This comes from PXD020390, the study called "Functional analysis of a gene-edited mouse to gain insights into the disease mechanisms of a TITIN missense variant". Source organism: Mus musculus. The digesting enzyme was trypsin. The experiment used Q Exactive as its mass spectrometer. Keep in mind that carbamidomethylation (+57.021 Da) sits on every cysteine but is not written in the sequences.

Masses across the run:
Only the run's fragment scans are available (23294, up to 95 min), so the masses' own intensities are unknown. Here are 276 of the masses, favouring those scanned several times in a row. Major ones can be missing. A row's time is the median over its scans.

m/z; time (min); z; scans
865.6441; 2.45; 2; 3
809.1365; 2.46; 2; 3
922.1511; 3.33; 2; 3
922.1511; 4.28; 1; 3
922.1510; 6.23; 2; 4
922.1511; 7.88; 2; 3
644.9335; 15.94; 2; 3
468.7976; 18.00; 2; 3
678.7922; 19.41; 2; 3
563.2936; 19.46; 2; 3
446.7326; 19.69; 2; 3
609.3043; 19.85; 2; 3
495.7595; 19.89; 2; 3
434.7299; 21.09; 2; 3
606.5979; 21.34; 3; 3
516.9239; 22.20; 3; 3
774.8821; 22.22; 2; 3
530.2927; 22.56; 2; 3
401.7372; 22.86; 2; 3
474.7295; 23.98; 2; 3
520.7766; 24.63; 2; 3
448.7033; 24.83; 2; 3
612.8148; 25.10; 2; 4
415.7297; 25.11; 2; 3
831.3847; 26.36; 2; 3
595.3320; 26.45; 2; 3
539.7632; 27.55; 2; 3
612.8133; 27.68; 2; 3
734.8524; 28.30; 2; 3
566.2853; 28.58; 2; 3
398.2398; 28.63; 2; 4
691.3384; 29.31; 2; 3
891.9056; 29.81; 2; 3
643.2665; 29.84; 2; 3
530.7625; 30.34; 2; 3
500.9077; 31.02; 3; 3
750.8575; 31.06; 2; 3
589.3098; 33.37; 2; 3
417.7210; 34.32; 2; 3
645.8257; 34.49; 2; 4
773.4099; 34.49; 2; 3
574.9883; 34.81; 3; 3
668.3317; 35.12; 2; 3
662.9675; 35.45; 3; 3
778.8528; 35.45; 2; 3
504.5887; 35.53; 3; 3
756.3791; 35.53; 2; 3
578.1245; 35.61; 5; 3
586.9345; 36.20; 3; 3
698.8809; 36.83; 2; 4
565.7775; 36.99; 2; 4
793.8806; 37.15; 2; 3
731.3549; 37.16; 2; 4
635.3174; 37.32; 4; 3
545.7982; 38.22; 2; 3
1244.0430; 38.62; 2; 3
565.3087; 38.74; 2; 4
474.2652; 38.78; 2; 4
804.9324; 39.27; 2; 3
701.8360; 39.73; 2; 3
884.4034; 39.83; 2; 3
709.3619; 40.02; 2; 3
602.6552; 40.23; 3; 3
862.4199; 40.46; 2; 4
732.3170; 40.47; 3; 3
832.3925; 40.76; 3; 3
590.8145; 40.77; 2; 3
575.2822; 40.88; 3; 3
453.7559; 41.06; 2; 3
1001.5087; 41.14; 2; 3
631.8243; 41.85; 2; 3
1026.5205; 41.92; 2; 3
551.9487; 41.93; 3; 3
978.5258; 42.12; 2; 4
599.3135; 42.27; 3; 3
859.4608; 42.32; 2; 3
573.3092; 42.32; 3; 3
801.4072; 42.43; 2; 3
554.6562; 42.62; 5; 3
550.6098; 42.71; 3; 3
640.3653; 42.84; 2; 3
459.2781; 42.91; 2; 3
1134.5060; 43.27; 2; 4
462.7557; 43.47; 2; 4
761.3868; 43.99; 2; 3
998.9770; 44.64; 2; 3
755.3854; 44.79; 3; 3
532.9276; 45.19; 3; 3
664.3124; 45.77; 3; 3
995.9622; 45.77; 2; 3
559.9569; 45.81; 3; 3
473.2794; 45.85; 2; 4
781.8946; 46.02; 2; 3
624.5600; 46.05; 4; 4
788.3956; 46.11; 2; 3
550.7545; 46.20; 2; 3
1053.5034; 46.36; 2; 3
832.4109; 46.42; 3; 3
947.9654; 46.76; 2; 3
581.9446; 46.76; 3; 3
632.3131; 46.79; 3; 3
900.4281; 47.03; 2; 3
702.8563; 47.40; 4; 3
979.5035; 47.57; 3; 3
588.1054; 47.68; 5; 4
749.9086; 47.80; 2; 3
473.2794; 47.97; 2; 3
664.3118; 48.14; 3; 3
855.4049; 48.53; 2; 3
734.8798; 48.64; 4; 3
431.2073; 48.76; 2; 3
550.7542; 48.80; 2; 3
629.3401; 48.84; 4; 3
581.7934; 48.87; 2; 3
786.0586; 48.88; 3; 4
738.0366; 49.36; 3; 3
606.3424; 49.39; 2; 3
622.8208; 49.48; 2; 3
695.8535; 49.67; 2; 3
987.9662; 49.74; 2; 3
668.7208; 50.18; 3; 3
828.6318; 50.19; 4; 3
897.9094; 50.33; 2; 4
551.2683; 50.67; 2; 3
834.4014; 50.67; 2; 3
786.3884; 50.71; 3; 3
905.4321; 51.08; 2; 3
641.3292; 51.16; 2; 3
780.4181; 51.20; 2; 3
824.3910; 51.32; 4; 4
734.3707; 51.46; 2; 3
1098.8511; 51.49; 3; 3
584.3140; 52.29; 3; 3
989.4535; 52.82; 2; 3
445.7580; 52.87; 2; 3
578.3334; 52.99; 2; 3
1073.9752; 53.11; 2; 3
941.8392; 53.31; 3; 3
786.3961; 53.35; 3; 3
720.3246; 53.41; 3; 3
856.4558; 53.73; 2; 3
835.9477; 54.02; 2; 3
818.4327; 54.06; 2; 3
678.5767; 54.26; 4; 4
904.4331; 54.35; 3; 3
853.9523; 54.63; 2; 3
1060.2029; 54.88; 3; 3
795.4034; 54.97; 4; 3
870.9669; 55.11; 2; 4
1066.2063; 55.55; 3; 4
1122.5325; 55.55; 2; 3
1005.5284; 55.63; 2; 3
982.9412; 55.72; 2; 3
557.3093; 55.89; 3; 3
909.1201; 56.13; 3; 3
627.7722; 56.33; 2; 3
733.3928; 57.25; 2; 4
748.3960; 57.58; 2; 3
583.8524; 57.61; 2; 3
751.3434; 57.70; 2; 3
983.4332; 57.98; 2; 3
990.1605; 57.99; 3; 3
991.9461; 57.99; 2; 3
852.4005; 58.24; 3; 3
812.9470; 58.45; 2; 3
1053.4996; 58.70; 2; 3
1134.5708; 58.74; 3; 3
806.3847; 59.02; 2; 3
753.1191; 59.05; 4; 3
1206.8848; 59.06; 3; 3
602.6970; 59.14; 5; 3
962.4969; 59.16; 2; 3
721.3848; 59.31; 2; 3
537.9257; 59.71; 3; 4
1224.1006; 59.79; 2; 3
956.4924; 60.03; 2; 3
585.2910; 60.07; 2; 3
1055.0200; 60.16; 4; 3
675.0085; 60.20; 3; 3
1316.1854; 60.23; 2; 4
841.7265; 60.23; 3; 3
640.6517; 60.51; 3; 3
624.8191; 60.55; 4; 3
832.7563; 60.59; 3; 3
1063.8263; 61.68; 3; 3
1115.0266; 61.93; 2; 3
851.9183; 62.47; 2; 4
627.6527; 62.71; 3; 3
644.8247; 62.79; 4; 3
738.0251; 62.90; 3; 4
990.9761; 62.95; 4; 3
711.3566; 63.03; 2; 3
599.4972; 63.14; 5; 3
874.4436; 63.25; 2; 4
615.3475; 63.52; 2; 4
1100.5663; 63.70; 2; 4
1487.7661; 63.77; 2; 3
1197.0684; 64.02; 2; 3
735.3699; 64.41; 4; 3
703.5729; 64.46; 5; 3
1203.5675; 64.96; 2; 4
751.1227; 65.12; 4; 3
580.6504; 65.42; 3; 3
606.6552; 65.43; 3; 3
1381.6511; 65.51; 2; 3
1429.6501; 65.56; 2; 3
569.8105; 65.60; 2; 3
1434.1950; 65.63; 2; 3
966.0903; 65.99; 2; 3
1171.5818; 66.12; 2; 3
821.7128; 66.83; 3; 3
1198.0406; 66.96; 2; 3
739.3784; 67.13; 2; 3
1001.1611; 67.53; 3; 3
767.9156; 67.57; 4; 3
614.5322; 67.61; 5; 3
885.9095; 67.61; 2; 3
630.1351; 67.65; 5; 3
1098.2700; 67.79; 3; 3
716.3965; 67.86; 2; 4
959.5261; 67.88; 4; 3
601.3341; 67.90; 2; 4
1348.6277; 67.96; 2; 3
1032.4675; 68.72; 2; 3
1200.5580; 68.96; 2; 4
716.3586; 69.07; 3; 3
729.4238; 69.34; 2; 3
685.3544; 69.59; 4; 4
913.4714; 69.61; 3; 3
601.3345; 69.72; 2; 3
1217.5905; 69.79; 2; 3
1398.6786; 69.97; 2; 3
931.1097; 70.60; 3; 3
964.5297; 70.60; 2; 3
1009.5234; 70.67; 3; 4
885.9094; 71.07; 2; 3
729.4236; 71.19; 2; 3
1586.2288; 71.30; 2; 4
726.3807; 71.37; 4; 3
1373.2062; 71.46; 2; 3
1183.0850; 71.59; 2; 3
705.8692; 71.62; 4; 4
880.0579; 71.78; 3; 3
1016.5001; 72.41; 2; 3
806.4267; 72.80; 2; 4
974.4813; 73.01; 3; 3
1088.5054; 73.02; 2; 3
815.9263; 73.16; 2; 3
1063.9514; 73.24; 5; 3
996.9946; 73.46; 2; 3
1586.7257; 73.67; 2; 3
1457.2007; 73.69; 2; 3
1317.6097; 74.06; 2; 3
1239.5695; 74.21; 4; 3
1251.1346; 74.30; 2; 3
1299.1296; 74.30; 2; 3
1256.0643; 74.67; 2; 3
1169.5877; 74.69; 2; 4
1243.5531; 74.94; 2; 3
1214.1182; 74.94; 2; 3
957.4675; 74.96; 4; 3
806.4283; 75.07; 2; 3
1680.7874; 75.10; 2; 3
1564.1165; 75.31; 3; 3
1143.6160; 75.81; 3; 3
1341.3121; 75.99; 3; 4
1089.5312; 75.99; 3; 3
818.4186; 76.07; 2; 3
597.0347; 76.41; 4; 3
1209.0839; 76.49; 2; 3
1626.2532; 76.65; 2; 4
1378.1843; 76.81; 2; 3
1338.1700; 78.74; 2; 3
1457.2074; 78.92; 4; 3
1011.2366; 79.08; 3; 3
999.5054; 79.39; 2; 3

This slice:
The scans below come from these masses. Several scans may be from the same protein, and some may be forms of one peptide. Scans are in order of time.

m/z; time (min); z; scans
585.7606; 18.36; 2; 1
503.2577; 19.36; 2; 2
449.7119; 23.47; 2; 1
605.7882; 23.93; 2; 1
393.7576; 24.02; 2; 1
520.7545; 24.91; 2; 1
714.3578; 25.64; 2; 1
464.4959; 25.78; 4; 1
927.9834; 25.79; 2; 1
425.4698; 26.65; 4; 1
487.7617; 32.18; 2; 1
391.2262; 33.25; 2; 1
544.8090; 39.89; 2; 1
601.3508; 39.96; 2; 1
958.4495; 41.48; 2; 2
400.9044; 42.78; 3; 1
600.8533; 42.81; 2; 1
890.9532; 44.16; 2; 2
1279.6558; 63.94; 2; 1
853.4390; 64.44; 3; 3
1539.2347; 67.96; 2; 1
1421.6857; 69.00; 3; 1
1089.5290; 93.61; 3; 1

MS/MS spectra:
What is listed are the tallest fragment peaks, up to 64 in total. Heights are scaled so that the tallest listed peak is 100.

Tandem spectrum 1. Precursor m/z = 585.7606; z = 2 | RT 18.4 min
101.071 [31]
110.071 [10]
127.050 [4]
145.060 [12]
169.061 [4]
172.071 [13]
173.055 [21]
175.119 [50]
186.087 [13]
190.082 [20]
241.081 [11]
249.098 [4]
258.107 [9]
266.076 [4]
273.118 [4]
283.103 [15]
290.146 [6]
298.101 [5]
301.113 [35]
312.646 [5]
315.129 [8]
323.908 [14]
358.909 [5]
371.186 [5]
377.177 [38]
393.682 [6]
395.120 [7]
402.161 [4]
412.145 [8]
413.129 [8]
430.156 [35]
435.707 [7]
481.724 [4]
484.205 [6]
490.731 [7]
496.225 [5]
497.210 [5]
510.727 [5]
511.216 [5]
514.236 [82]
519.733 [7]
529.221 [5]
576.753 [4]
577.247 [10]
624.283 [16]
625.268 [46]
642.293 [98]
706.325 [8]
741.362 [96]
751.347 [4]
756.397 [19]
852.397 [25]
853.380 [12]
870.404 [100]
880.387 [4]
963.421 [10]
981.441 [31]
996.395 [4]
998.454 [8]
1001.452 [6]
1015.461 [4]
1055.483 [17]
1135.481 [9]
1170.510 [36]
Peak assignments: {"y1 +R": 175.119, "y2 +D": 290.146, "y3 +S": 377.177, "y4 +H": 514.236, "y5 +Q": 642.293, "y6 +V": 741.362, "y6++": 371.186, "y7 +E": 870.404, "y7++": 435.707, "y8 +Q": 998.454, "y9 +G": 1055.483, "b2 +DG": 173.055, "b3 +Q": 301.113, "b4 +E": 430.156, "b5 +V": 529.221, "b9": 996.395, "y4-H2O": 496.225, "y4-NH3": 497.210, "y5-H2O": 624.283, "y5-NH3": 625.268, "y5-H2O++": 312.646, "y7-H2O": 852.397, "y7-NH3": 853.380, "y8-NH3": 981.441, "y8-H2O++": 490.731, "y9-NH3++": 519.733, "b3-H2O": 283.103, "b4-H2O": 412.145, "b4-NH3": 413.129, "b5-H2O": 511.216, "a2": 145.060, "a3": 273.118, "a4": 402.161, "prec-H2O++": 576.753, "prec-NH3++": 577.247, "prec": 1170.510, "internal-GQ": 186.087, "internal-QE": 258.107, "internal-GQE": 315.129, "imm(Q)": 101.071, "imm(H)": 110.071}
Sequences that fit:
- DGQEVQHSDR (0.99)

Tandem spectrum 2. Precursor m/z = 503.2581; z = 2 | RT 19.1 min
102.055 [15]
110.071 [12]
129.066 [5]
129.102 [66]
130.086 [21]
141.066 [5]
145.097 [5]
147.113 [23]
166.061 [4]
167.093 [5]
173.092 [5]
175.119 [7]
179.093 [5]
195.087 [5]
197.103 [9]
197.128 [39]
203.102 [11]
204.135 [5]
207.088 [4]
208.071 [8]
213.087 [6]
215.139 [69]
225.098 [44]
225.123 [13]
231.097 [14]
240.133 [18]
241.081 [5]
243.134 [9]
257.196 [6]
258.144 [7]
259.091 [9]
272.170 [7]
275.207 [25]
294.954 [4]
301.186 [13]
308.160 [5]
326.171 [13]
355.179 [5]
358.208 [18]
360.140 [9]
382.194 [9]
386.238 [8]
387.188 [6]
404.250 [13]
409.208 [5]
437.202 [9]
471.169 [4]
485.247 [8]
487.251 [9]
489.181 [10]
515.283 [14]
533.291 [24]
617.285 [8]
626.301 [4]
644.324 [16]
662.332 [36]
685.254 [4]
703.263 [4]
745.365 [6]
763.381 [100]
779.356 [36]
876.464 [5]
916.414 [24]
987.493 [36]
Peak assignments: {"y1 +K": 147.113, "y2 +K": 275.207, "y3 +E": 404.250, "y4 +E": 533.291, "y5 +E": 662.332, "y6 +T": 763.381, "y6++": 382.194, "y7 +L": 876.464, "b2 +EL": 243.134, "y1-H2O": 129.102, "y1-NH3": 130.086, "y2-H2O": 257.196, "y3-H2O": 386.238, "y4-H2O": 515.283, "y4-H2O++": 258.144, "y5-H2O": 644.324, "y6-H2O": 745.365, "b2-H2O": 225.123, "b3-H2O": 326.171, "a1": 102.055, "a2": 215.139, "internal-TE-CO": 203.102, "internal-TE-H2O": 213.087, "internal-TE": 231.097, "internal-EE-H2O": 241.081, "internal-EE": 259.091, "internal-TEE": 360.140, "internal-EEK": 387.188, "internal-TEEE": 489.181}
Sequences that fit:
- ELTEEEKK (0.99)
Probably mixed in: SHYEEGPGK [z=2] - y2 204.135, b2 225.098, y3 301.186, y4 358.208, y5 487.251, b6 703.263, y7 779.356, y8 916.414

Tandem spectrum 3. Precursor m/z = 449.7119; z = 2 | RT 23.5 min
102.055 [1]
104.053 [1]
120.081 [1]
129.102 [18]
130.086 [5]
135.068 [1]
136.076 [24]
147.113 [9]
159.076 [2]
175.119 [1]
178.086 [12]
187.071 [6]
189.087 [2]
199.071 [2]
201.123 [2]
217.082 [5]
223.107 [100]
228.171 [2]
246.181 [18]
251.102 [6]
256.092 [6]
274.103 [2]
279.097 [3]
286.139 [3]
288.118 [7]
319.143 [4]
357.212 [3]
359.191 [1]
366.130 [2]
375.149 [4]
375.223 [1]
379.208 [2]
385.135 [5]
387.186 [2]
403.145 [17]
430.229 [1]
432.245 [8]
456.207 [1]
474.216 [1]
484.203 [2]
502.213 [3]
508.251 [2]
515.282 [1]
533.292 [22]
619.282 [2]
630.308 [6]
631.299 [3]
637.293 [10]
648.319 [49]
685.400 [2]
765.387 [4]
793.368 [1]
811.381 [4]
Peak assignments: {"y1 +K": 147.113, "y2 +V": 246.181, "y3 +E": 375.223, "y4 +G": 432.245, "y5 +T": 533.292, "y6 +D": 648.319, "y7 +Y": 811.381, "b2 +SY": 251.102, "b3 +D": 366.130, "y1-H2O": 129.102, "y1-NH3": 130.086, "y2-H2O": 228.171, "y3-H2O": 357.212, "y5-H2O": 515.282, "y6-H2O": 630.308, "y7-H2O": 793.368, "a2": 223.107, "internal-TG": 159.076, "internal-GE": 187.071, "internal-DT-CO": 189.087, "internal-DT-H2O": 199.071, "internal-DT": 217.082, "internal-DTG-H2O": 256.092, "internal-DTG": 274.103, "internal-YD": 279.097, "internal-GEV": 286.139, "internal-TGE": 288.118, "internal-TGEV": 387.186, "internal-DTGE": 403.145, "imm(E)": 102.055, "imm(Y)": 136.076}
Sequences that fit:
- SYDTGEVK (0.99)

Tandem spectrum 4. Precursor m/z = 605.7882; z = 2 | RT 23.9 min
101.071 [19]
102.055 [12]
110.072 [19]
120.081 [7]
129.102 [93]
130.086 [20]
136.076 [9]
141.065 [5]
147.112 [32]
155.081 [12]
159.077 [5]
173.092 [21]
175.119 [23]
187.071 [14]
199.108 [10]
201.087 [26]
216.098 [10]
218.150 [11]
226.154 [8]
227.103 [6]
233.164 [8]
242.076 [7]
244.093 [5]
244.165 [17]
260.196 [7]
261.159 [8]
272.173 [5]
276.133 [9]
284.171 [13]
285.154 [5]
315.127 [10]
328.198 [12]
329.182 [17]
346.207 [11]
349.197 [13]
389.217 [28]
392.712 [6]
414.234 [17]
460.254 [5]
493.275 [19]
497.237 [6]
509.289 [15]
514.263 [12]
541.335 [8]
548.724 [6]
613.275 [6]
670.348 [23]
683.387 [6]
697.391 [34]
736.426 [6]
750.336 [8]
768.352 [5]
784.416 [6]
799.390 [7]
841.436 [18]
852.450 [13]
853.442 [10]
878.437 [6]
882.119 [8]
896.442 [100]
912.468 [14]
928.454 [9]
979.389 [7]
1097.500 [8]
Peak assignments: {"y1 +K": 147.112, "y2 +H": 284.171, "y4 +TE": 514.263, "y6 +GV": 670.348, "y7 +E": 799.390, "y8 +P": 896.442, "b2 +AE": 201.087, "b3 +N": 315.127, "y1-H2O": 129.102, "y1-NH3": 130.086, "y4-NH3": 497.237, "y8-H2O": 878.437, "a2": 173.092, "internal-PEGVTE": 613.275, "imm(E)": 102.055, "imm(H)": 110.072}
Sequences that fit:
- AENPEGVTEHK (0.99)

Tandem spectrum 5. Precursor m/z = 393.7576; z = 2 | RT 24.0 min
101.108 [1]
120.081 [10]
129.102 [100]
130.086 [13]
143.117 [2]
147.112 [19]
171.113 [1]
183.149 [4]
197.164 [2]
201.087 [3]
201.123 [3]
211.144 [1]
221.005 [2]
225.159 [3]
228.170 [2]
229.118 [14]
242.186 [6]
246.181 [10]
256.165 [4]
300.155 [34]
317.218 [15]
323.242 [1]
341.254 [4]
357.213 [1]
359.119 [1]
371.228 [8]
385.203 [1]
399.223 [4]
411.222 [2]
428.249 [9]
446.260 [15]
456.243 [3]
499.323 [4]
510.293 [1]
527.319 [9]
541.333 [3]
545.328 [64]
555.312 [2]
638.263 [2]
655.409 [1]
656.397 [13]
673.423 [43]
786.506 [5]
Peak assignments: {"y1 +K": 147.112, "y2 +V": 246.181, "y3 +A": 317.218, "y4 +E": 446.260, "y5 +V": 545.328, "y6 +K": 673.423, "b2 +LK": 242.186, "b3 +V": 341.254, "b5 +EA": 541.333, "y1-H2O": 129.102, "y1-NH3": 130.086, "y2-H2O": 228.170, "y4-H2O": 428.249, "y5-H2O": 527.319, "y6-H2O": 655.409, "y6-NH3": 656.397, "b2-NH3": 225.159, "b3-H2O": 323.242, "prec": 786.506, "internal-AV-CO": 143.117, "internal-AV": 171.113, "internal-EA": 201.087, "internal-VE-CO": 201.123, "internal-VE": 229.118, "internal-VEA": 300.155, "internal-KVE": 357.213, "internal-VEAV": 399.223, "imm(K)": 101.108}
Sequences that fit:
- LKVEAVK (0.99)

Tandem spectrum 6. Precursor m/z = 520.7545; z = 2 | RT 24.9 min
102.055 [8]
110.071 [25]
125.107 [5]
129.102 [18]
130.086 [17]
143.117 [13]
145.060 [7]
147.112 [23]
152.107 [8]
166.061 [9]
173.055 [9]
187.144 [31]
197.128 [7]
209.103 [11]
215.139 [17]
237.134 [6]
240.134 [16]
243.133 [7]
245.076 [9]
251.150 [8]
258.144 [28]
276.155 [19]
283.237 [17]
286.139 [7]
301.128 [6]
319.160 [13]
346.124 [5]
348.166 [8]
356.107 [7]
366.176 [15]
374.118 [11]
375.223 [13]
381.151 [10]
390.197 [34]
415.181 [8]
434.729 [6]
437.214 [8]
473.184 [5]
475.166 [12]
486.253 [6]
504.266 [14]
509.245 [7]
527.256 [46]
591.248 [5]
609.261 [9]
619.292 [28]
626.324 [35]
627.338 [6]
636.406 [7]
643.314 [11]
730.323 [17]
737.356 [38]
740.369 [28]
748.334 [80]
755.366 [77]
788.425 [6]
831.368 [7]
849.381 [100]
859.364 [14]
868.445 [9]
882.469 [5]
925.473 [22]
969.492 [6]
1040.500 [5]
Peak assignments: {"y1 +K": 147.112, "y3 +GD": 319.160, "y4 +A": 390.197, "y5 +H": 527.256, "y6 +V": 626.324, "y7 +E": 755.366, "y8 +I": 868.445, "y8++": 434.729, "y9 +G": 925.473, "b2 +DG": 173.055, "b3 +I": 286.139, "b4 +E": 415.181, "y1-H2O": 129.102, "y1-NH3": 130.086, "y5-H2O": 509.245, "y7-H2O": 737.356, "a2": 145.060, "a3": 258.144, "prec": 1040.500, "internal-EVH-H2O": 348.166, "internal-EVH": 366.176, "internal-HAGD": 381.151, "internal-EVHA": 437.214, "imm(E)": 102.055, "imm(H)": 110.071}
Sequences that fit:
- DGIEVHAGDK (0.99)

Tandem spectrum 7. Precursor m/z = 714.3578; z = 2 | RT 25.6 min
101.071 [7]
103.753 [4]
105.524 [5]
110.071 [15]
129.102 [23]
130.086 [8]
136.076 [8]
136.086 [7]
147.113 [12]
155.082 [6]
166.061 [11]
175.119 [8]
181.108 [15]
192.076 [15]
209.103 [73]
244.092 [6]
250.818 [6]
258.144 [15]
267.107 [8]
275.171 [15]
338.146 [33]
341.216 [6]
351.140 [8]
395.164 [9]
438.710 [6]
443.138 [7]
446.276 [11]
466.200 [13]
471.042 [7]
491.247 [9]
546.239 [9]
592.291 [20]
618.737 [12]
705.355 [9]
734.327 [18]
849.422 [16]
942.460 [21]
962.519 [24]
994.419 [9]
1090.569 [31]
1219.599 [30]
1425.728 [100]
Peak assignments: {"y1 +K": 147.113, "y2 +Q": 275.171, "y4 +TD": 491.247, "y5 +T": 592.291, "y8 +TGV": 849.422, "y9 +L": 962.519, "y11 +GA": 1090.569, "y12 +E": 1219.599, "b2 +AH": 209.103, "b3 +E": 338.146, "b4 +G": 395.164, "b5 +A": 466.200, "y1-H2O": 129.102, "y1-NH3": 130.086, "y2-NH3": 258.144, "a2": 181.108, "prec-H2O++": 705.355, "internal-DQ": 244.092, "internal-HE": 267.107, "imm(Q)": 101.071, "imm(H)": 110.071}
Sequences that fit:
- AHEGALTGVTTDQK (0.99)

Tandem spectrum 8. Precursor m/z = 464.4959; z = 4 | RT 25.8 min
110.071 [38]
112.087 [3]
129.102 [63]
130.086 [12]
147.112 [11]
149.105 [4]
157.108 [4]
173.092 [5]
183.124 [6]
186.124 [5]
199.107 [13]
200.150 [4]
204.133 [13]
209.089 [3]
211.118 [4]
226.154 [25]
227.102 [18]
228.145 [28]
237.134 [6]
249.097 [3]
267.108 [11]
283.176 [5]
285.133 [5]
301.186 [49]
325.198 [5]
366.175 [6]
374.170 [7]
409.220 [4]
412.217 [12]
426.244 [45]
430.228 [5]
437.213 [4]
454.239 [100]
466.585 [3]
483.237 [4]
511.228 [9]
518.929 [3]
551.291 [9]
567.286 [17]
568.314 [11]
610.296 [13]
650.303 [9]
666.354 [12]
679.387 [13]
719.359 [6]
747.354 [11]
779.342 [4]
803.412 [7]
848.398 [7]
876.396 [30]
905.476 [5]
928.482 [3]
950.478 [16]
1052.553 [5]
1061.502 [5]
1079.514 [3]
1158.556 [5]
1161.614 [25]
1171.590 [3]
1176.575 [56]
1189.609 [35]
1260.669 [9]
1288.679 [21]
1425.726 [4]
Peak assignments: {"y1 +K": 147.112, "y2 +G": 204.133, "y3 +P": 301.186, "y4 +E": 430.228, "y5 +H": 567.286, "y6 +V": 666.354, "y7 +H": 803.412, "y8 +F": 950.478, "y9 +E": 1079.514, "y10 +P": 1176.575, "b2 +RA": 228.145, "b3 +P": 325.198, "b4 +E": 454.239, "b5 +P": 551.291, "b6 +K": 679.387, "b8 +PE": 905.476, "b9 +F": 1052.553, "b10 +H": 1189.609, "b11 +V": 1288.679, "b12 +H": 1425.726, "b13+++ +E": 518.929, "y1-H2O": 129.102, "y1-NH3": 130.086, "y2-H2O": 186.124, "y3-H2O": 283.176, "y4-H2O": 412.217, "y9-H2O": 1061.502, "y10-H2O": 1158.556, "b2-NH3": 211.118, "b4-NH3": 437.213, "b10-H2O": 1171.590, "a2": 200.150, "a4": 426.244, "a10": 1161.614, "internal-PE-CO": 199.107, "internal-PK": 226.154, "internal-PE": 227.102, "internal-HV": 237.134, "internal-HE-H2O": 249.097, "internal-HE": 267.108, "internal-FH": 285.133, "internal-VHE": 366.175, "internal-PEF": 374.170, "internal-PEFH": 511.228, "internal-PEFHV": 610.296, "internal-PEFHVH": 747.354, "imm(H)": 110.071, "imm(R-NH3)": 112.087}
Sequences that fit:
- RAPEPKPEFHVHEPGK (0.99)

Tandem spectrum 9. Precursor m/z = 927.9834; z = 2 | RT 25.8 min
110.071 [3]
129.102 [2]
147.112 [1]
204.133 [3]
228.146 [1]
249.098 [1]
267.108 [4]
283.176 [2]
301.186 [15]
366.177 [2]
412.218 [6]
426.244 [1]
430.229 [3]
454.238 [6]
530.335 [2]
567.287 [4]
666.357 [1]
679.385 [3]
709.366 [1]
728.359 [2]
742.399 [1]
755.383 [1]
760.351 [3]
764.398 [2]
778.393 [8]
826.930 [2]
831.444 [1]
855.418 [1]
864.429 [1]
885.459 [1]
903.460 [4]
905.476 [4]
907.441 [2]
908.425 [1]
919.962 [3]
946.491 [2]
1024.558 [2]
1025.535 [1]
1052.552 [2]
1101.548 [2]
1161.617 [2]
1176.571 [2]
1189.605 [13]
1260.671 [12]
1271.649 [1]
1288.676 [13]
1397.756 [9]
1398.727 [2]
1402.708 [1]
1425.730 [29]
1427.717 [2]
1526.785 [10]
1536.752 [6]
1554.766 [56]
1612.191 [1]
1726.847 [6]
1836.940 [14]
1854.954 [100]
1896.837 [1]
The same neutral mass as scan 8, at another charge and at about the same time. Recurring here: scan 8's b12, y1, y2, y3, y4, y5, y6 and y10.
Peak assignments: {"y1 +K": 147.112, "y2 +G": 204.133, "y3 +P": 301.186, "y4 +E": 430.229, "y5 +H": 567.287, "y6 +V": 666.357, "y10": 1176.571, "b2 +RA": 228.146, "b4 +PE": 454.238, "b6 +PK": 679.385, "b8 +PE": 905.476, "b9 +F": 1052.552, "b10 +H": 1189.605, "b11 +V": 1288.676, "b12 +H": 1425.730, "b13 +E": 1554.766, "y1-H2O": 129.102, "y3-H2O": 283.176, "y4-H2O": 412.218, "b11-NH3": 1271.649, "b13-H2O": 1536.752, "a4": 426.244, "a9": 1024.558, "a10": 1161.617, "a11": 1260.671, "a13": 1526.785, "prec": 1854.954, "internal-HE-H2O": 249.098, "internal-HE": 267.108, "internal-VHE": 366.177, "imm(H)": 110.071}
Sequences that fit:
- RAPEPKPEFHVHEPGK (0.99)

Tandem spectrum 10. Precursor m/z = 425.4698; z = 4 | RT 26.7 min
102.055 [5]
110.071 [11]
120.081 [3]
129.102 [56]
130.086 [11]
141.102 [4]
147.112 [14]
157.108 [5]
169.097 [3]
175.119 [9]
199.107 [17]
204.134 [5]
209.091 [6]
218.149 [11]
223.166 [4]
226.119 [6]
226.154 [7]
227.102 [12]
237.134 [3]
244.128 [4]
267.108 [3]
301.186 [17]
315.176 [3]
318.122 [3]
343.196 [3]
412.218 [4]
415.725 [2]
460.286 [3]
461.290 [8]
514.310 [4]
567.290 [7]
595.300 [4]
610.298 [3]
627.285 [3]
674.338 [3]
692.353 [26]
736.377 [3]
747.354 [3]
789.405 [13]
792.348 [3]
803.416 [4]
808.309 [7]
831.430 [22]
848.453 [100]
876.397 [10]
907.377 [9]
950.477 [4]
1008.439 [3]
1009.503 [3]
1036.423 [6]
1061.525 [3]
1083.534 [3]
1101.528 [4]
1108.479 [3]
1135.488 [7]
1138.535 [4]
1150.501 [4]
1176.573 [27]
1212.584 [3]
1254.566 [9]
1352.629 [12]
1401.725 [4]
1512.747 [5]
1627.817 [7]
Against scan 9, the neutral mass is about 156.10 Da lighter. Shared peaks include scan 9's y1, y2, y3, y5 and y10.
Peak assignments: {"y1 +K": 147.112, "y2 +G": 204.134, "y3 +P": 301.186, "y5 +HE": 567.290, "y7 +HV": 803.416, "y8 +F": 950.477, "y10 +PE": 1176.573, "y12 +PK": 1401.725, "y14 +PE": 1627.817, "b2 +AP": 169.097, "y1-H2O": 129.102, "y1-NH3": 130.086, "y4-H2O": 412.218, "y13-H2O": 1512.747, "a2": 141.102, "internal-PEFHV": 610.298, "internal-PKPEFH": 736.377, "internal-PEFHVH": 747.354, "imm(E)": 102.055, "imm(H)": 110.071, "imm(F)": 120.081}
Sequences that fit:
- APEPKPEFHVHEPGK (0.99)

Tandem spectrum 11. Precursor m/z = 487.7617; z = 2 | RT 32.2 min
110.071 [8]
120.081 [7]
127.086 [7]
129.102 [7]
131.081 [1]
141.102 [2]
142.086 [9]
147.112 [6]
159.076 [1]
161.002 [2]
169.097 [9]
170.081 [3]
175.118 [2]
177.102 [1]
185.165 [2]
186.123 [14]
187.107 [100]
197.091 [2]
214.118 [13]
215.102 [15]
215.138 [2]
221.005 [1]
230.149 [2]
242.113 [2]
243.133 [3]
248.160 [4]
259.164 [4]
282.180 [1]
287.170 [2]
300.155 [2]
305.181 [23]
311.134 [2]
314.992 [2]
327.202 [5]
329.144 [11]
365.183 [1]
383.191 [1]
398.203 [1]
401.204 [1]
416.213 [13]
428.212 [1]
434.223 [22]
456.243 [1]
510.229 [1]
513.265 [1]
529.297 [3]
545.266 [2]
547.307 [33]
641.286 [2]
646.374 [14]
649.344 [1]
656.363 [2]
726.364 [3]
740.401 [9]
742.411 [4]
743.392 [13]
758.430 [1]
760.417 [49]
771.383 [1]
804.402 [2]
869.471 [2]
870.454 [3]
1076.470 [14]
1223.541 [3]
Peak assignments: {"y1 +K": 147.112, "y2 +T": 248.160, "y3 +G": 305.181, "y4 +E": 434.223, "y5 +I": 547.307, "y6 +V": 646.374, "y7 +N": 760.417, "b2 +DV": 215.102, "b3 +N": 329.144, "b4 +V": 428.212, "y1-H2O": 129.102, "y2-H2O": 230.149, "y3-H2O": 287.170, "y4-H2O": 416.213, "y5-H2O": 529.297, "y7-H2O": 742.411, "y7-NH3": 743.392, "b2-H2O": 197.091, "b3-H2O": 311.134, "a2": 187.107, "internal-GT-CO": 131.081, "internal-GT": 159.076, "internal-VN-CO": 186.123, "internal-VN": 214.118, "internal-IE-CO": 215.138, "internal-IE": 243.133, "internal-IEG": 300.155, "internal-NVI": 327.202, "internal-IEGT": 401.204, "internal-NVIE": 456.243}
Sequences that fit:
- DVNVIEGTK (0.99)

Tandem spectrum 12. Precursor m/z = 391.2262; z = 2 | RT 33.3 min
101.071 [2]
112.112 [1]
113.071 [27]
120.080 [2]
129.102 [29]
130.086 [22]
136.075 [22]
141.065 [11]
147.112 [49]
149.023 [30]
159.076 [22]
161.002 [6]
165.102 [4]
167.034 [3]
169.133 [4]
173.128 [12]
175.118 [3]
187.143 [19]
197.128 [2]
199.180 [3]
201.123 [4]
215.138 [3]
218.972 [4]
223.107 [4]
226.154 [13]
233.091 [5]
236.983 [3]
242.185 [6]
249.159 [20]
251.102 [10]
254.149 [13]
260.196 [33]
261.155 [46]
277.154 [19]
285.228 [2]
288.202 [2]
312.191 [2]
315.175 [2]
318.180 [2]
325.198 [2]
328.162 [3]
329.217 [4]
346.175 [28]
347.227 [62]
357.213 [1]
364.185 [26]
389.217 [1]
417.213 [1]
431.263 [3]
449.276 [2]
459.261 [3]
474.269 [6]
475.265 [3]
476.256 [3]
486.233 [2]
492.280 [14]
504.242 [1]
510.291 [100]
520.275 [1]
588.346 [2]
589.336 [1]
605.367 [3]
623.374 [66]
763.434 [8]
Peak assignments: {"y1 +K": 147.112, "y2 +L": 260.196, "y3 +S": 347.227, "y4 +Y": 510.291, "y5 +L": 623.374, "y5++": 312.191, "b2 +GT": 159.076, "y1-H2O": 129.102, "y1-NH3": 130.086, "y2-H2O": 242.185, "y3-H2O": 329.217, "y4-H2O": 492.280, "y5-H2O": 605.367, "b2-H2O": 141.065, "b3-H2O": 254.149, "b4-H2O": 417.213, "b5-H2O": 504.242, "internal-SL-CO": 173.128, "internal-TL-CO": 187.143, "internal-TL-H2O": 197.128, "internal-SL": 201.123, "internal-TL": 215.138, "internal-YS-CO": 223.107, "internal-YS-H2O": 233.091, "internal-LY-CO": 249.159, "internal-YS": 251.102, "internal-LY": 277.154, "internal-LYS-H2O": 346.175, "internal-LYS": 364.185, "imm(Y)": 136.075}
Sequences that fit:
- GTLYSLK (0.98)

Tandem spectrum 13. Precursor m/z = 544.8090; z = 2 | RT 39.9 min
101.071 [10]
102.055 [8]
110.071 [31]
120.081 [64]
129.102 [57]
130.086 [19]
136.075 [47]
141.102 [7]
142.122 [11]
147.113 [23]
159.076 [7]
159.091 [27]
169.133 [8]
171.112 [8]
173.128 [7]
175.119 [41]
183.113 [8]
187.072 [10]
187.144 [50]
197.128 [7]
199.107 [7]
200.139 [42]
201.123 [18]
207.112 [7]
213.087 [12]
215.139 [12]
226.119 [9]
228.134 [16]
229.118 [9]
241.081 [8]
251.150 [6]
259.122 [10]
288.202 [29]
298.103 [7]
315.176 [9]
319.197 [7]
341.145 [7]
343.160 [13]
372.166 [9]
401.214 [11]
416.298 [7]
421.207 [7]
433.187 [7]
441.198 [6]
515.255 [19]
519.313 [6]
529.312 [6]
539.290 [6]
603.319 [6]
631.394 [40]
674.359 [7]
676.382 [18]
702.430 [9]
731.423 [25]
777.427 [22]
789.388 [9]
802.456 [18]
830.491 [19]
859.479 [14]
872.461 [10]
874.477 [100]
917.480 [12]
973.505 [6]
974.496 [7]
Peak assignments: {"y1 +R": 175.119, "y3 +PE": 401.214, "y4 +K": 529.312, "y5 +F": 676.382, "y6 +T": 777.427, "y7 +P": 874.477, "b2 +TI": 215.139, "b2-H2O": 197.128, "a2": 187.144, "imm(E)": 102.055, "imm(F)": 120.081}
Sequences that fit:
- TIPTFKPER (0.99)

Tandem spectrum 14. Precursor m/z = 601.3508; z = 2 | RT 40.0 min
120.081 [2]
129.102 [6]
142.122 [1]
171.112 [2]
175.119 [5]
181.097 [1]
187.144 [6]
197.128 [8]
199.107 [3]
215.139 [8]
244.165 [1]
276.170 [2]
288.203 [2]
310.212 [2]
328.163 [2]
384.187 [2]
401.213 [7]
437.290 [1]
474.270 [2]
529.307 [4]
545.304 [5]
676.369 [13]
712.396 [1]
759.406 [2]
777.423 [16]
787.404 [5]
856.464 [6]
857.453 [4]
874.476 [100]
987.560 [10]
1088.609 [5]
Relative to scan 13, this peptide measures about 113.08 Da heavier. Shared peaks include that scan's y1, y3, y4, y6 and y7.
Peak assignments: {"y1 +R": 175.119, "y3 +PE": 401.213, "y4 +K": 529.307, "y6 +TF": 777.423, "y7 +P": 874.476, "y8 +I": 987.560, "y9 +T": 1088.609, "b2 +IT": 215.139, "y3-NH3": 384.187, "y6-H2O": 759.406, "y7-H2O": 856.464, "y7-NH3": 857.453, "b2-H2O": 197.128, "b3-H2O": 310.212, "a2": 187.144, "internal-PT-CO": 171.112, "internal-PT-H2O": 181.097, "internal-PT": 199.107, "internal-FK": 276.170, "internal-PTFK": 474.270, "imm(F)": 120.081}
Sequences that fit:
- ITIPTFKPER (0.99)

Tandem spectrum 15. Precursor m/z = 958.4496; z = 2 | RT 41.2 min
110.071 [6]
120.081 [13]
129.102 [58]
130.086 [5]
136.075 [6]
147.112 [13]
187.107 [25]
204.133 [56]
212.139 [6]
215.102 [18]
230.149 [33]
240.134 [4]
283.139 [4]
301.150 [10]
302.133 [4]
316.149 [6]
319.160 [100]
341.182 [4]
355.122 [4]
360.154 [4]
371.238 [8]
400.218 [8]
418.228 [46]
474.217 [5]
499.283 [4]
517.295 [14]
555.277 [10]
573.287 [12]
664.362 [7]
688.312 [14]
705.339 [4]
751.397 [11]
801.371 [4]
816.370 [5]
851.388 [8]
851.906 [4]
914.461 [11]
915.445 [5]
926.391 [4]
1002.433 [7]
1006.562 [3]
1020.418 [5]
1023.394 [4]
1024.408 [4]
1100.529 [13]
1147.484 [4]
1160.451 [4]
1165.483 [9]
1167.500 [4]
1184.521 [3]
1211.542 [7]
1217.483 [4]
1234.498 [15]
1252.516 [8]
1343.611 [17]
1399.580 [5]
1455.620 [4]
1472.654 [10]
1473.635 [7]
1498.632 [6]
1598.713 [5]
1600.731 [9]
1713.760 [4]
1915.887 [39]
Peak assignments: {"y1 +K": 147.112, "y2 +G": 204.133, "y3 +D": 319.160, "y4 +V": 418.228, "y5 +V": 517.295, "y6 +F": 664.362, "y7 +S": 751.397, "y8 +Y": 914.461, "y10 +GE": 1100.529, "y12 +DQ": 1343.611, "y13 +E": 1472.654, "y14 +K": 1600.731, "b2 +DV": 215.102, "b3 +T": 316.149, "b5 +KE": 573.287, "b6 +D": 688.312, "b7 +Q": 816.370, "b9 +GE": 1002.433, "b10 +Y": 1165.483, "b11 +S": 1252.516, "b12 +F": 1399.580, "y1-H2O": 129.102, "y1-NH3": 130.086, "y3-H2O": 301.150, "y3-NH3": 302.133, "y4-H2O": 400.218, "y5-H2O": 499.283, "y11-NH3": 1211.542, "y13-NH3": 1455.620, "b5-H2O": 555.277, "b10-H2O": 1147.484, "a2": 187.107, "prec": 1915.887, "internal-TK-H2O": 212.139, "internal-TK": 230.149, "internal-TKED": 474.217, "imm(F)": 120.081, "imm(Y)": 136.075}
Sequences that fit:
- DVTKEDQGEYSFVVDGK (0.99)

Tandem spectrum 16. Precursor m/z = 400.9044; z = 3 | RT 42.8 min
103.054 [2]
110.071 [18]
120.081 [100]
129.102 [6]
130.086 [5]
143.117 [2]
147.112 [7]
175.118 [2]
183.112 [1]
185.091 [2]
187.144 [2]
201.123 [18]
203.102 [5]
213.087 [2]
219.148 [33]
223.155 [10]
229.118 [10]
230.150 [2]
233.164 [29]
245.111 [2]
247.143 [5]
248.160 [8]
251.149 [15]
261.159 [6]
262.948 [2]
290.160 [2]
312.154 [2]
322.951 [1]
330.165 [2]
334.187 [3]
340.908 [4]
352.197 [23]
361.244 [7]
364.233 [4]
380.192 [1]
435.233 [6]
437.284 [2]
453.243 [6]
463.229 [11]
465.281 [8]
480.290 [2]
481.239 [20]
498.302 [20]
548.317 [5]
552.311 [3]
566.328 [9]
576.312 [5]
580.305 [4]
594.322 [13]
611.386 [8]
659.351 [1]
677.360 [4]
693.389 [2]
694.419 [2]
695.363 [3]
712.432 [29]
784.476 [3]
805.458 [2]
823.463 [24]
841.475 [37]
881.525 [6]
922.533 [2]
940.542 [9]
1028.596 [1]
Peak assignments: {"y1 +K": 147.112, "y2 +T": 248.160, "y3 +I": 361.244, "y4 +H": 498.302, "y5 +L": 611.386, "y6 +T": 712.432, "y7 +E": 841.475, "y8 +V": 940.542, "b2 +LF": 261.159, "y1-H2O": 129.102, "y1-NH3": 130.086, "y2-H2O": 230.150, "y4-H2O": 480.290, "y6-H2O": 694.419, "y7-H2O": 823.463, "y8-H2O": 922.533, "a2": 233.164, "internal-VE-CO": 201.123, "internal-FV-CO": 219.148, "internal-LH-CO": 223.155, "internal-VE": 229.118, "internal-FV": 247.143, "internal-LH": 251.149, "internal-VET-H2O": 312.154, "internal-VET": 330.165, "internal-TLH-H2O": 334.187, "internal-TLH": 352.197, "internal-LHI": 364.233, "internal-TLHI": 465.281, "internal-ETLH": 481.239, "imm(H)": 110.071, "imm(F)": 120.081}
Sequences that fit:
- LFVETLHITK (0.99)

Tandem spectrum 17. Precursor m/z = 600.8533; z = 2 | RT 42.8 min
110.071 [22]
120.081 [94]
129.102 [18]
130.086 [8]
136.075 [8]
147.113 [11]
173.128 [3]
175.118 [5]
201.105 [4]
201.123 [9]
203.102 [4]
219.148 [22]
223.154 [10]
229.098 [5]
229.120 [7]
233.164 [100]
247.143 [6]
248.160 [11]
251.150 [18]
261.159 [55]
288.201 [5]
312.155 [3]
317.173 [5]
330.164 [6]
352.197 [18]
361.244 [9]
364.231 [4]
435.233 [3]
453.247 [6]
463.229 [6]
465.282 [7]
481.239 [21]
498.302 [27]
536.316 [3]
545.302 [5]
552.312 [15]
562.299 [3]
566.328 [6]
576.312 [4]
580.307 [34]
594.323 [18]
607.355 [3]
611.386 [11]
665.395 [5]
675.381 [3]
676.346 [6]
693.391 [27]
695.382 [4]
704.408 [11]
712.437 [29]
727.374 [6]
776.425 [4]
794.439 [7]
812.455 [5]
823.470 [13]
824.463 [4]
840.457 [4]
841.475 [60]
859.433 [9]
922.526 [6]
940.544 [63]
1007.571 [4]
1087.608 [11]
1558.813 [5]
The same neutral mass as scan 16, at another charge and at about the same time. Recurring here: that scan's y1, y2, y3, y4, y5, y6, y7 and y8.
Peak assignments: {"y1 +K": 147.113, "y2 +T": 248.160, "y3 +I": 361.244, "y4 +H": 498.302, "y5 +L": 611.386, "y6 +T": 712.437, "y7 +E": 841.475, "y8 +V": 940.544, "y9 +F": 1087.608, "b2 +LF": 261.159, "b7": 840.457, "y1-H2O": 129.102, "y1-NH3": 130.086, "y7-H2O": 823.470, "y8-H2O": 922.526, "a2": 233.164, "internal-VE-CO": 201.123, "internal-FV-CO": 219.148, "internal-LH-CO": 223.154, "internal-VE": 229.120, "internal-FV": 247.143, "internal-LH": 251.150, "internal-VET-H2O": 312.155, "internal-VET": 330.164, "internal-TLH": 352.197, "internal-LHI": 364.231, "internal-TLHI": 465.282, "internal-ETLH": 481.239, "imm(H)": 110.071, "imm(F)": 120.081}
Sequences that fit:
- LFVETLHITK (0.99)

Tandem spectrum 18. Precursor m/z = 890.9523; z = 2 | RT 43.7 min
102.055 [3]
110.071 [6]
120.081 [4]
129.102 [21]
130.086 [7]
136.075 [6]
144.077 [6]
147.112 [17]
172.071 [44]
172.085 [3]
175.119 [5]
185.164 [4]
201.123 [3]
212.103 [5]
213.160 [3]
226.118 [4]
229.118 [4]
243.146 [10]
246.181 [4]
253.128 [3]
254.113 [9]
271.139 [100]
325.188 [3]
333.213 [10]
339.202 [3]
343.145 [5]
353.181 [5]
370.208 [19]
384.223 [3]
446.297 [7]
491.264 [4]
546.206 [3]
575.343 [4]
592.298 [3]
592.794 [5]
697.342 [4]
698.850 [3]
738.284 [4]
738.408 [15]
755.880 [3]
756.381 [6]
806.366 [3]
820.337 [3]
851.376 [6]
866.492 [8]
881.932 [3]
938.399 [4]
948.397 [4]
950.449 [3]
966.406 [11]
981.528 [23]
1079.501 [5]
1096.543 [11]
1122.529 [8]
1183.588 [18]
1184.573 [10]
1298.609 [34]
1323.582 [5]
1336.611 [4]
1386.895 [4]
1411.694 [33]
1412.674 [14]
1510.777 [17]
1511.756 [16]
Peak assignments: {"y1 +K": 147.112, "y2 +V": 246.181, "y3 +S": 333.213, "y4 +I": 446.297, "y5 +E": 575.343, "y6 +Y": 738.408, "y7 +K": 866.492, "y8 +D": 981.528, "y8++": 491.264, "y9 +N(+0.98)": 1096.543, "y10 +S": 1183.588, "y10++": 592.298, "y11 +D": 1298.609, "y12 +L": 1411.694, "y13 +V": 1510.777, "y13++": 755.880, "b2 +NG": 172.071, "b3 +V": 271.139, "b4 +V": 370.208, "y1-H2O": 129.102, "y1-NH3": 130.086, "y12-H2O++": 697.342, "b3-H2O": 253.128, "b3-NH3": 254.113, "b4-NH3": 353.181, "a2": 144.077, "a3": 243.146, "prec-H2O++": 881.932, "internal-VL-CO": 185.164, "internal-IS": 201.123, "internal-VL": 213.160, "internal-LD": 229.118, "imm(E)": 102.055, "imm(Y)": 136.075}
Sequences that fit:
- NGVVLDSN(+0.98)DKYEISVK (0.99)

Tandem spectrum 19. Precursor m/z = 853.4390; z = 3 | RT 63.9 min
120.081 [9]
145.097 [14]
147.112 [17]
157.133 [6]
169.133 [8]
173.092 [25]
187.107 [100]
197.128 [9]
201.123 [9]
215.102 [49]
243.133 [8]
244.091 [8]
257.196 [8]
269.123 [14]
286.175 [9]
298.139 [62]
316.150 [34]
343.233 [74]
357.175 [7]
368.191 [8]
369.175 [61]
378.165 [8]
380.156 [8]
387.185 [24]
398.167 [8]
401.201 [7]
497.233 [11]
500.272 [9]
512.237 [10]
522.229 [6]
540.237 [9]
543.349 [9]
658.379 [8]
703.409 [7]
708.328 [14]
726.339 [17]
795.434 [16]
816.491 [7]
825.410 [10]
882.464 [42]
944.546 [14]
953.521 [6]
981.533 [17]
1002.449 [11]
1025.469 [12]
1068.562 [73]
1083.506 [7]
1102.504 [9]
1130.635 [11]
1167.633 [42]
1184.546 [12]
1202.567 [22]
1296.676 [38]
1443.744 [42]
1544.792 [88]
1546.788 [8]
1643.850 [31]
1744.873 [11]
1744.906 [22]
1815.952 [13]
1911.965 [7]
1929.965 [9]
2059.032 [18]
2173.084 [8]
Peak assignments: {"y1 +K": 147.112, "y3 +PV": 343.233, "y5 +TV": 543.349, "y6 +D": 658.379, "y7 +H": 795.434, "y8 +S": 882.464, "y9 +V": 981.533, "y10 +S": 1068.562, "y11 +V": 1167.633, "y12 +E": 1296.676, "y13 +F": 1443.744, "y14 +T": 1544.792, "y15 +V": 1643.850, "y16 +T": 1744.906, "y17 +A": 1815.952, "y19 +EN": 2059.032, "b2 +DV": 215.102, "b3 +T": 316.150, "b4 +A": 387.185, "b5 +L": 500.272, "y18-H2O": 1911.965, "b3-H2O": 298.139, "b4-H2O": 369.175, "a2": 187.107, "internal-TA-CO": 145.097, "internal-VP-CO": 169.133, "internal-TA": 173.092, "internal-VP": 197.128, "internal-VT": 201.123, "internal-LE": 243.133, "internal-EN": 244.091, "internal-TAL": 286.175, "internal-LEN": 357.175, "internal-TFE": 378.165, "imm(F)": 120.081}
Sequences that fit:
- DVTALENATVTFEVSVSHDTVPVK (0.99)
Probably mixed in: DTSTTAWQIVSATVAR [z=2] - y7 703.409, y8 816.491, y9 944.546, y10 1130.635

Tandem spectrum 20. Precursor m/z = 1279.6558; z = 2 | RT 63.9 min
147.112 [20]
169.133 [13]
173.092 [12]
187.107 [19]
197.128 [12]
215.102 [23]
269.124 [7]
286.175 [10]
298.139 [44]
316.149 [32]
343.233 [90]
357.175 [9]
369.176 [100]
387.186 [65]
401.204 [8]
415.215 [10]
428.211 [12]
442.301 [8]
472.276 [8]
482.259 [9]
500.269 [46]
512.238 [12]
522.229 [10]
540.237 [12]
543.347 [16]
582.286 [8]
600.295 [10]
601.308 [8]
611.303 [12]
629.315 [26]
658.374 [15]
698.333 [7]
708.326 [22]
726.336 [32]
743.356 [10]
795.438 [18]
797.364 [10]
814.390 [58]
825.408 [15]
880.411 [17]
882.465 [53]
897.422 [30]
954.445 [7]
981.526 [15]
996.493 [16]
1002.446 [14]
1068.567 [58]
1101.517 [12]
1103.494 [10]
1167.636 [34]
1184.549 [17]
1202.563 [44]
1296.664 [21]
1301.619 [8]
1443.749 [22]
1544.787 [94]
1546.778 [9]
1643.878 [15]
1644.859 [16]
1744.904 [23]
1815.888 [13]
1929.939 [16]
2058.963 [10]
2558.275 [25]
The same neutral mass as scan 19, at another charge and at about the same time. Recurring here: that scan's y8, y9, y10, y11, y12, y13, y14 and y16.
Peak assignments: {"y1 +K": 147.112, "y3 +PV": 343.233, "y4 +V": 442.301, "y5 +T": 543.347, "y6 +D": 658.374, "y7 +H": 795.438, "y8 +S": 882.465, "y9 +V": 981.526, "y10 +S": 1068.567, "y11 +V": 1167.636, "y12 +E": 1296.664, "y13 +F": 1443.749, "y14 +T": 1544.787, "y16 +TV": 1744.904, "b2 +DV": 215.102, "b3 +T": 316.149, "b4 +A": 387.186, "b5 +L": 500.269, "b6 +E": 629.315, "b7 +N": 743.356, "b8 +A": 814.390, "b3-H2O": 298.139, "b4-H2O": 369.176, "b5-H2O": 482.259, "b6-H2O": 611.303, "b7-NH3": 726.336, "b8-NH3": 797.364, "b9-H2O": 897.422, "b10-H2O": 996.493, "a2": 187.107, "a5": 472.276, "prec": 2558.275, "internal-VP-CO": 169.133, "internal-TA": 173.092, "internal-VP": 197.128, "internal-TAL": 286.175, "internal-LEN": 357.175, "internal-TALE": 415.215, "internal-ALEN": 428.211}
Sequences that fit:
- DVTALENATVTFEVSVSHDTVPVK (0.99)

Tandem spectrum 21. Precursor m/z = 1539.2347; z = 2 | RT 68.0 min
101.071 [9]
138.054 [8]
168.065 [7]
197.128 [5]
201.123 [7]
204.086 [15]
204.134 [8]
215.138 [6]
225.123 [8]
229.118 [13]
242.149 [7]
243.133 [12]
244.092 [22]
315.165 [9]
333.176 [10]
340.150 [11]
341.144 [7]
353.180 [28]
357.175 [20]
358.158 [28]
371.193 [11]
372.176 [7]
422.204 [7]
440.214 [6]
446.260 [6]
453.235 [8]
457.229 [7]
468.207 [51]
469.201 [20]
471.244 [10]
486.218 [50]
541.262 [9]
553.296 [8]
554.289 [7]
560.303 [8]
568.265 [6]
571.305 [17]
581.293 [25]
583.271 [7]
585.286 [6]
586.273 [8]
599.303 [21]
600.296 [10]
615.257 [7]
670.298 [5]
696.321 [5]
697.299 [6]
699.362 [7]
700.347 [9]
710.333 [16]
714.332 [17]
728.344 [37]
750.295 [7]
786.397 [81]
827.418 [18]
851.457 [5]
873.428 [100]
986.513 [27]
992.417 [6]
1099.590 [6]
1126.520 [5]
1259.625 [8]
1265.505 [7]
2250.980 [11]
Peak assignments: {"y2 +GK": 204.134, "y3 +E": 333.176, "y4 +I": 446.260, "y5 +N": 560.303, "y7 +PE": 786.397, "y8 +S": 873.428, "y9 +I": 986.513, "y10 +I": 1099.590, "y11 +C": 1259.625, "b2 +EL": 243.133, "b3 +Q": 371.193, "b4 +D": 486.218, "b5 +I": 599.303, "b6 +E": 728.344, "b7 +V": 827.418, "y3-H2O": 315.165, "b2-H2O": 225.123, "b3-H2O": 353.180, "b4-H2O": 468.207, "b5-H2O": 581.293, "b6-H2O": 710.333, "a2": 215.138, "a5": 571.305, "a6": 700.347, "internal-VP": 197.128, "internal-IS": 201.123, "internal-DI": 229.118, "internal-LQ": 242.149, "internal-QD": 244.092, "internal-DIE-H2O": 340.150, "internal-PEN": 341.144, "internal-LQD": 357.175, "internal-DIE": 358.158, "internal-ELE": 372.176, "internal-DIEV": 457.229, "internal-PENIE": 583.271, "imm(Q)": 101.071}
Sequences that fit:
- ELQDIEVPESYSGELECIISPENIEGK (0.99)

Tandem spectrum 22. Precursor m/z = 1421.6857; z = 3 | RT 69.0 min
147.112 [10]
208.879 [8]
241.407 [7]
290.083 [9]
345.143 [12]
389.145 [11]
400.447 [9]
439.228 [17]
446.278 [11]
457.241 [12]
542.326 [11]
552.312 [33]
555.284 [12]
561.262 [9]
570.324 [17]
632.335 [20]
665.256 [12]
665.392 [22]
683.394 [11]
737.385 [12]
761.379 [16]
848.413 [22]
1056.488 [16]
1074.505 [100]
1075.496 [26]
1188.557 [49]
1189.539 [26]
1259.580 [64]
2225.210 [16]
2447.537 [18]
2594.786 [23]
Peak assignments: {"y1 +K": 147.112, "y3 +WL": 446.278, "y5 +GE": 632.335, "y6 +E": 761.379, "y7 +S": 848.413, "y9 +PE": 1074.505, "y10 +N": 1188.557, "y11 +A": 1259.580, "b7": 570.324, "y9-H2O": 1056.488, "b7-H2O": 552.312, "b8-H2O": 665.392, "a7": 542.326, "internal-CEV": 389.145}
Sequences that fit:
- LTVAGGAISTPLTDQTVAESQEAVFECEVANPESEGEWLK (0.60)
- something else (0.40)

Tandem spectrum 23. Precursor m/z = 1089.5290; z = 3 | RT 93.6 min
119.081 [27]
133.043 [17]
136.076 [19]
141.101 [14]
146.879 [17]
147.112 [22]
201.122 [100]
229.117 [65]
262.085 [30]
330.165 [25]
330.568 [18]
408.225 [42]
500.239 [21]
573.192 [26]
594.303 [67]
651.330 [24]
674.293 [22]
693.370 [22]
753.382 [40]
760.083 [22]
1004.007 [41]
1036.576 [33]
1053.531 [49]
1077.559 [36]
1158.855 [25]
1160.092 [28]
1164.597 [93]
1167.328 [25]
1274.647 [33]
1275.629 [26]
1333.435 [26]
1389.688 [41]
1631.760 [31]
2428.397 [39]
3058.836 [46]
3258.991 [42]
Peak assignments: {"y1 +K": 147.112, "y3 +NF": 408.225, "y4 +W": 594.303, "y5 +V": 693.370, "y9": 1077.559, "y10 +S": 1164.597, "y11++ +H": 651.330, "b2 +DL": 229.117, "b3 +T": 330.165, "a2": 201.122, "imm(C(cam))": 133.043}
Sequences that fit:
- DLTCTETQNVVFEVELSHSGIDVVWNFK (0.90)

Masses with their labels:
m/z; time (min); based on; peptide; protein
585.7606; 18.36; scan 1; DGQEVQHSDR; Ttn
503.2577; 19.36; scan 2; ELTEEEKK; Ttn
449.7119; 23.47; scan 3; SYDTGEVK; Ttn
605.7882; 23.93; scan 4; AENPEGVTEHK; Ttn
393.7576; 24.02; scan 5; LKVEAVK; Ttn
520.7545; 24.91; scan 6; DGIEVHAGDK; Ttn
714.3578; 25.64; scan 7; AHEGALTGVTTDQK; Ttn
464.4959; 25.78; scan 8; RAPEPKPEFHVHEPGK; Ttn
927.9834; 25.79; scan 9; RAPEPKPEFHVHEPGK; Ttn
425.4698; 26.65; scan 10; APEPKPEFHVHEPGK; Ttn
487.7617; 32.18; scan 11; DVNVIEGTK; Ttn
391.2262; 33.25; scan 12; GTLYSLK; Ttn
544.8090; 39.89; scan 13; TIPTFKPER; Ttn
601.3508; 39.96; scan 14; ITIPTFKPER; Ttn
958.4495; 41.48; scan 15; DVTKEDQGEYSFVVDGK; Ttn
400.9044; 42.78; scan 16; LFVETLHITK; Ttn
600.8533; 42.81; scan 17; LFVETLHITK; Ttn
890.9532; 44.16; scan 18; NGVVLDSN(+0.98)DKYEISVK; Ttn
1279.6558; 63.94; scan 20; DVTALENATVTFEVSVSHDTVPVK; Ttn
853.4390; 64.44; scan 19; DVTALENATVTFEVSVSHDTVPVK; Ttn
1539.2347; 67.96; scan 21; ELQDIEVPESYSGELECIISPENIEGK; Ttn
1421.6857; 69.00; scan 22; LTVAGGAISTPLTDQTVAESQEAVFECEVANPESEGEWLK (uncertain); Ttn, if the peptide is right
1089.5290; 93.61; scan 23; DLTCTETQNVVFEVELSHSGIDVVWNFK; Ttn

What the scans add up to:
- Scans 1, 2, 3, 4, 5, 6, 7, 8, 9, 10, 11, 12, 13, 14, 15, 16, 17, 18, 19, 20, 21 and 23: 19 peptides of Titin (Ttn, A2ASS6). These scans cover residues 1829-1842, 1910-1917, 1920-1930, 1947-1962, 2050-2057, 2065-2074, 2216-2225, 2278-2304, 2333-2349, 2397-2406, 2459-2467, 2547-2574, 2708-2714, 2749-2771, 2809-2832 and 2883-2892 of its 35213 residues. Scan 22 may belong here too.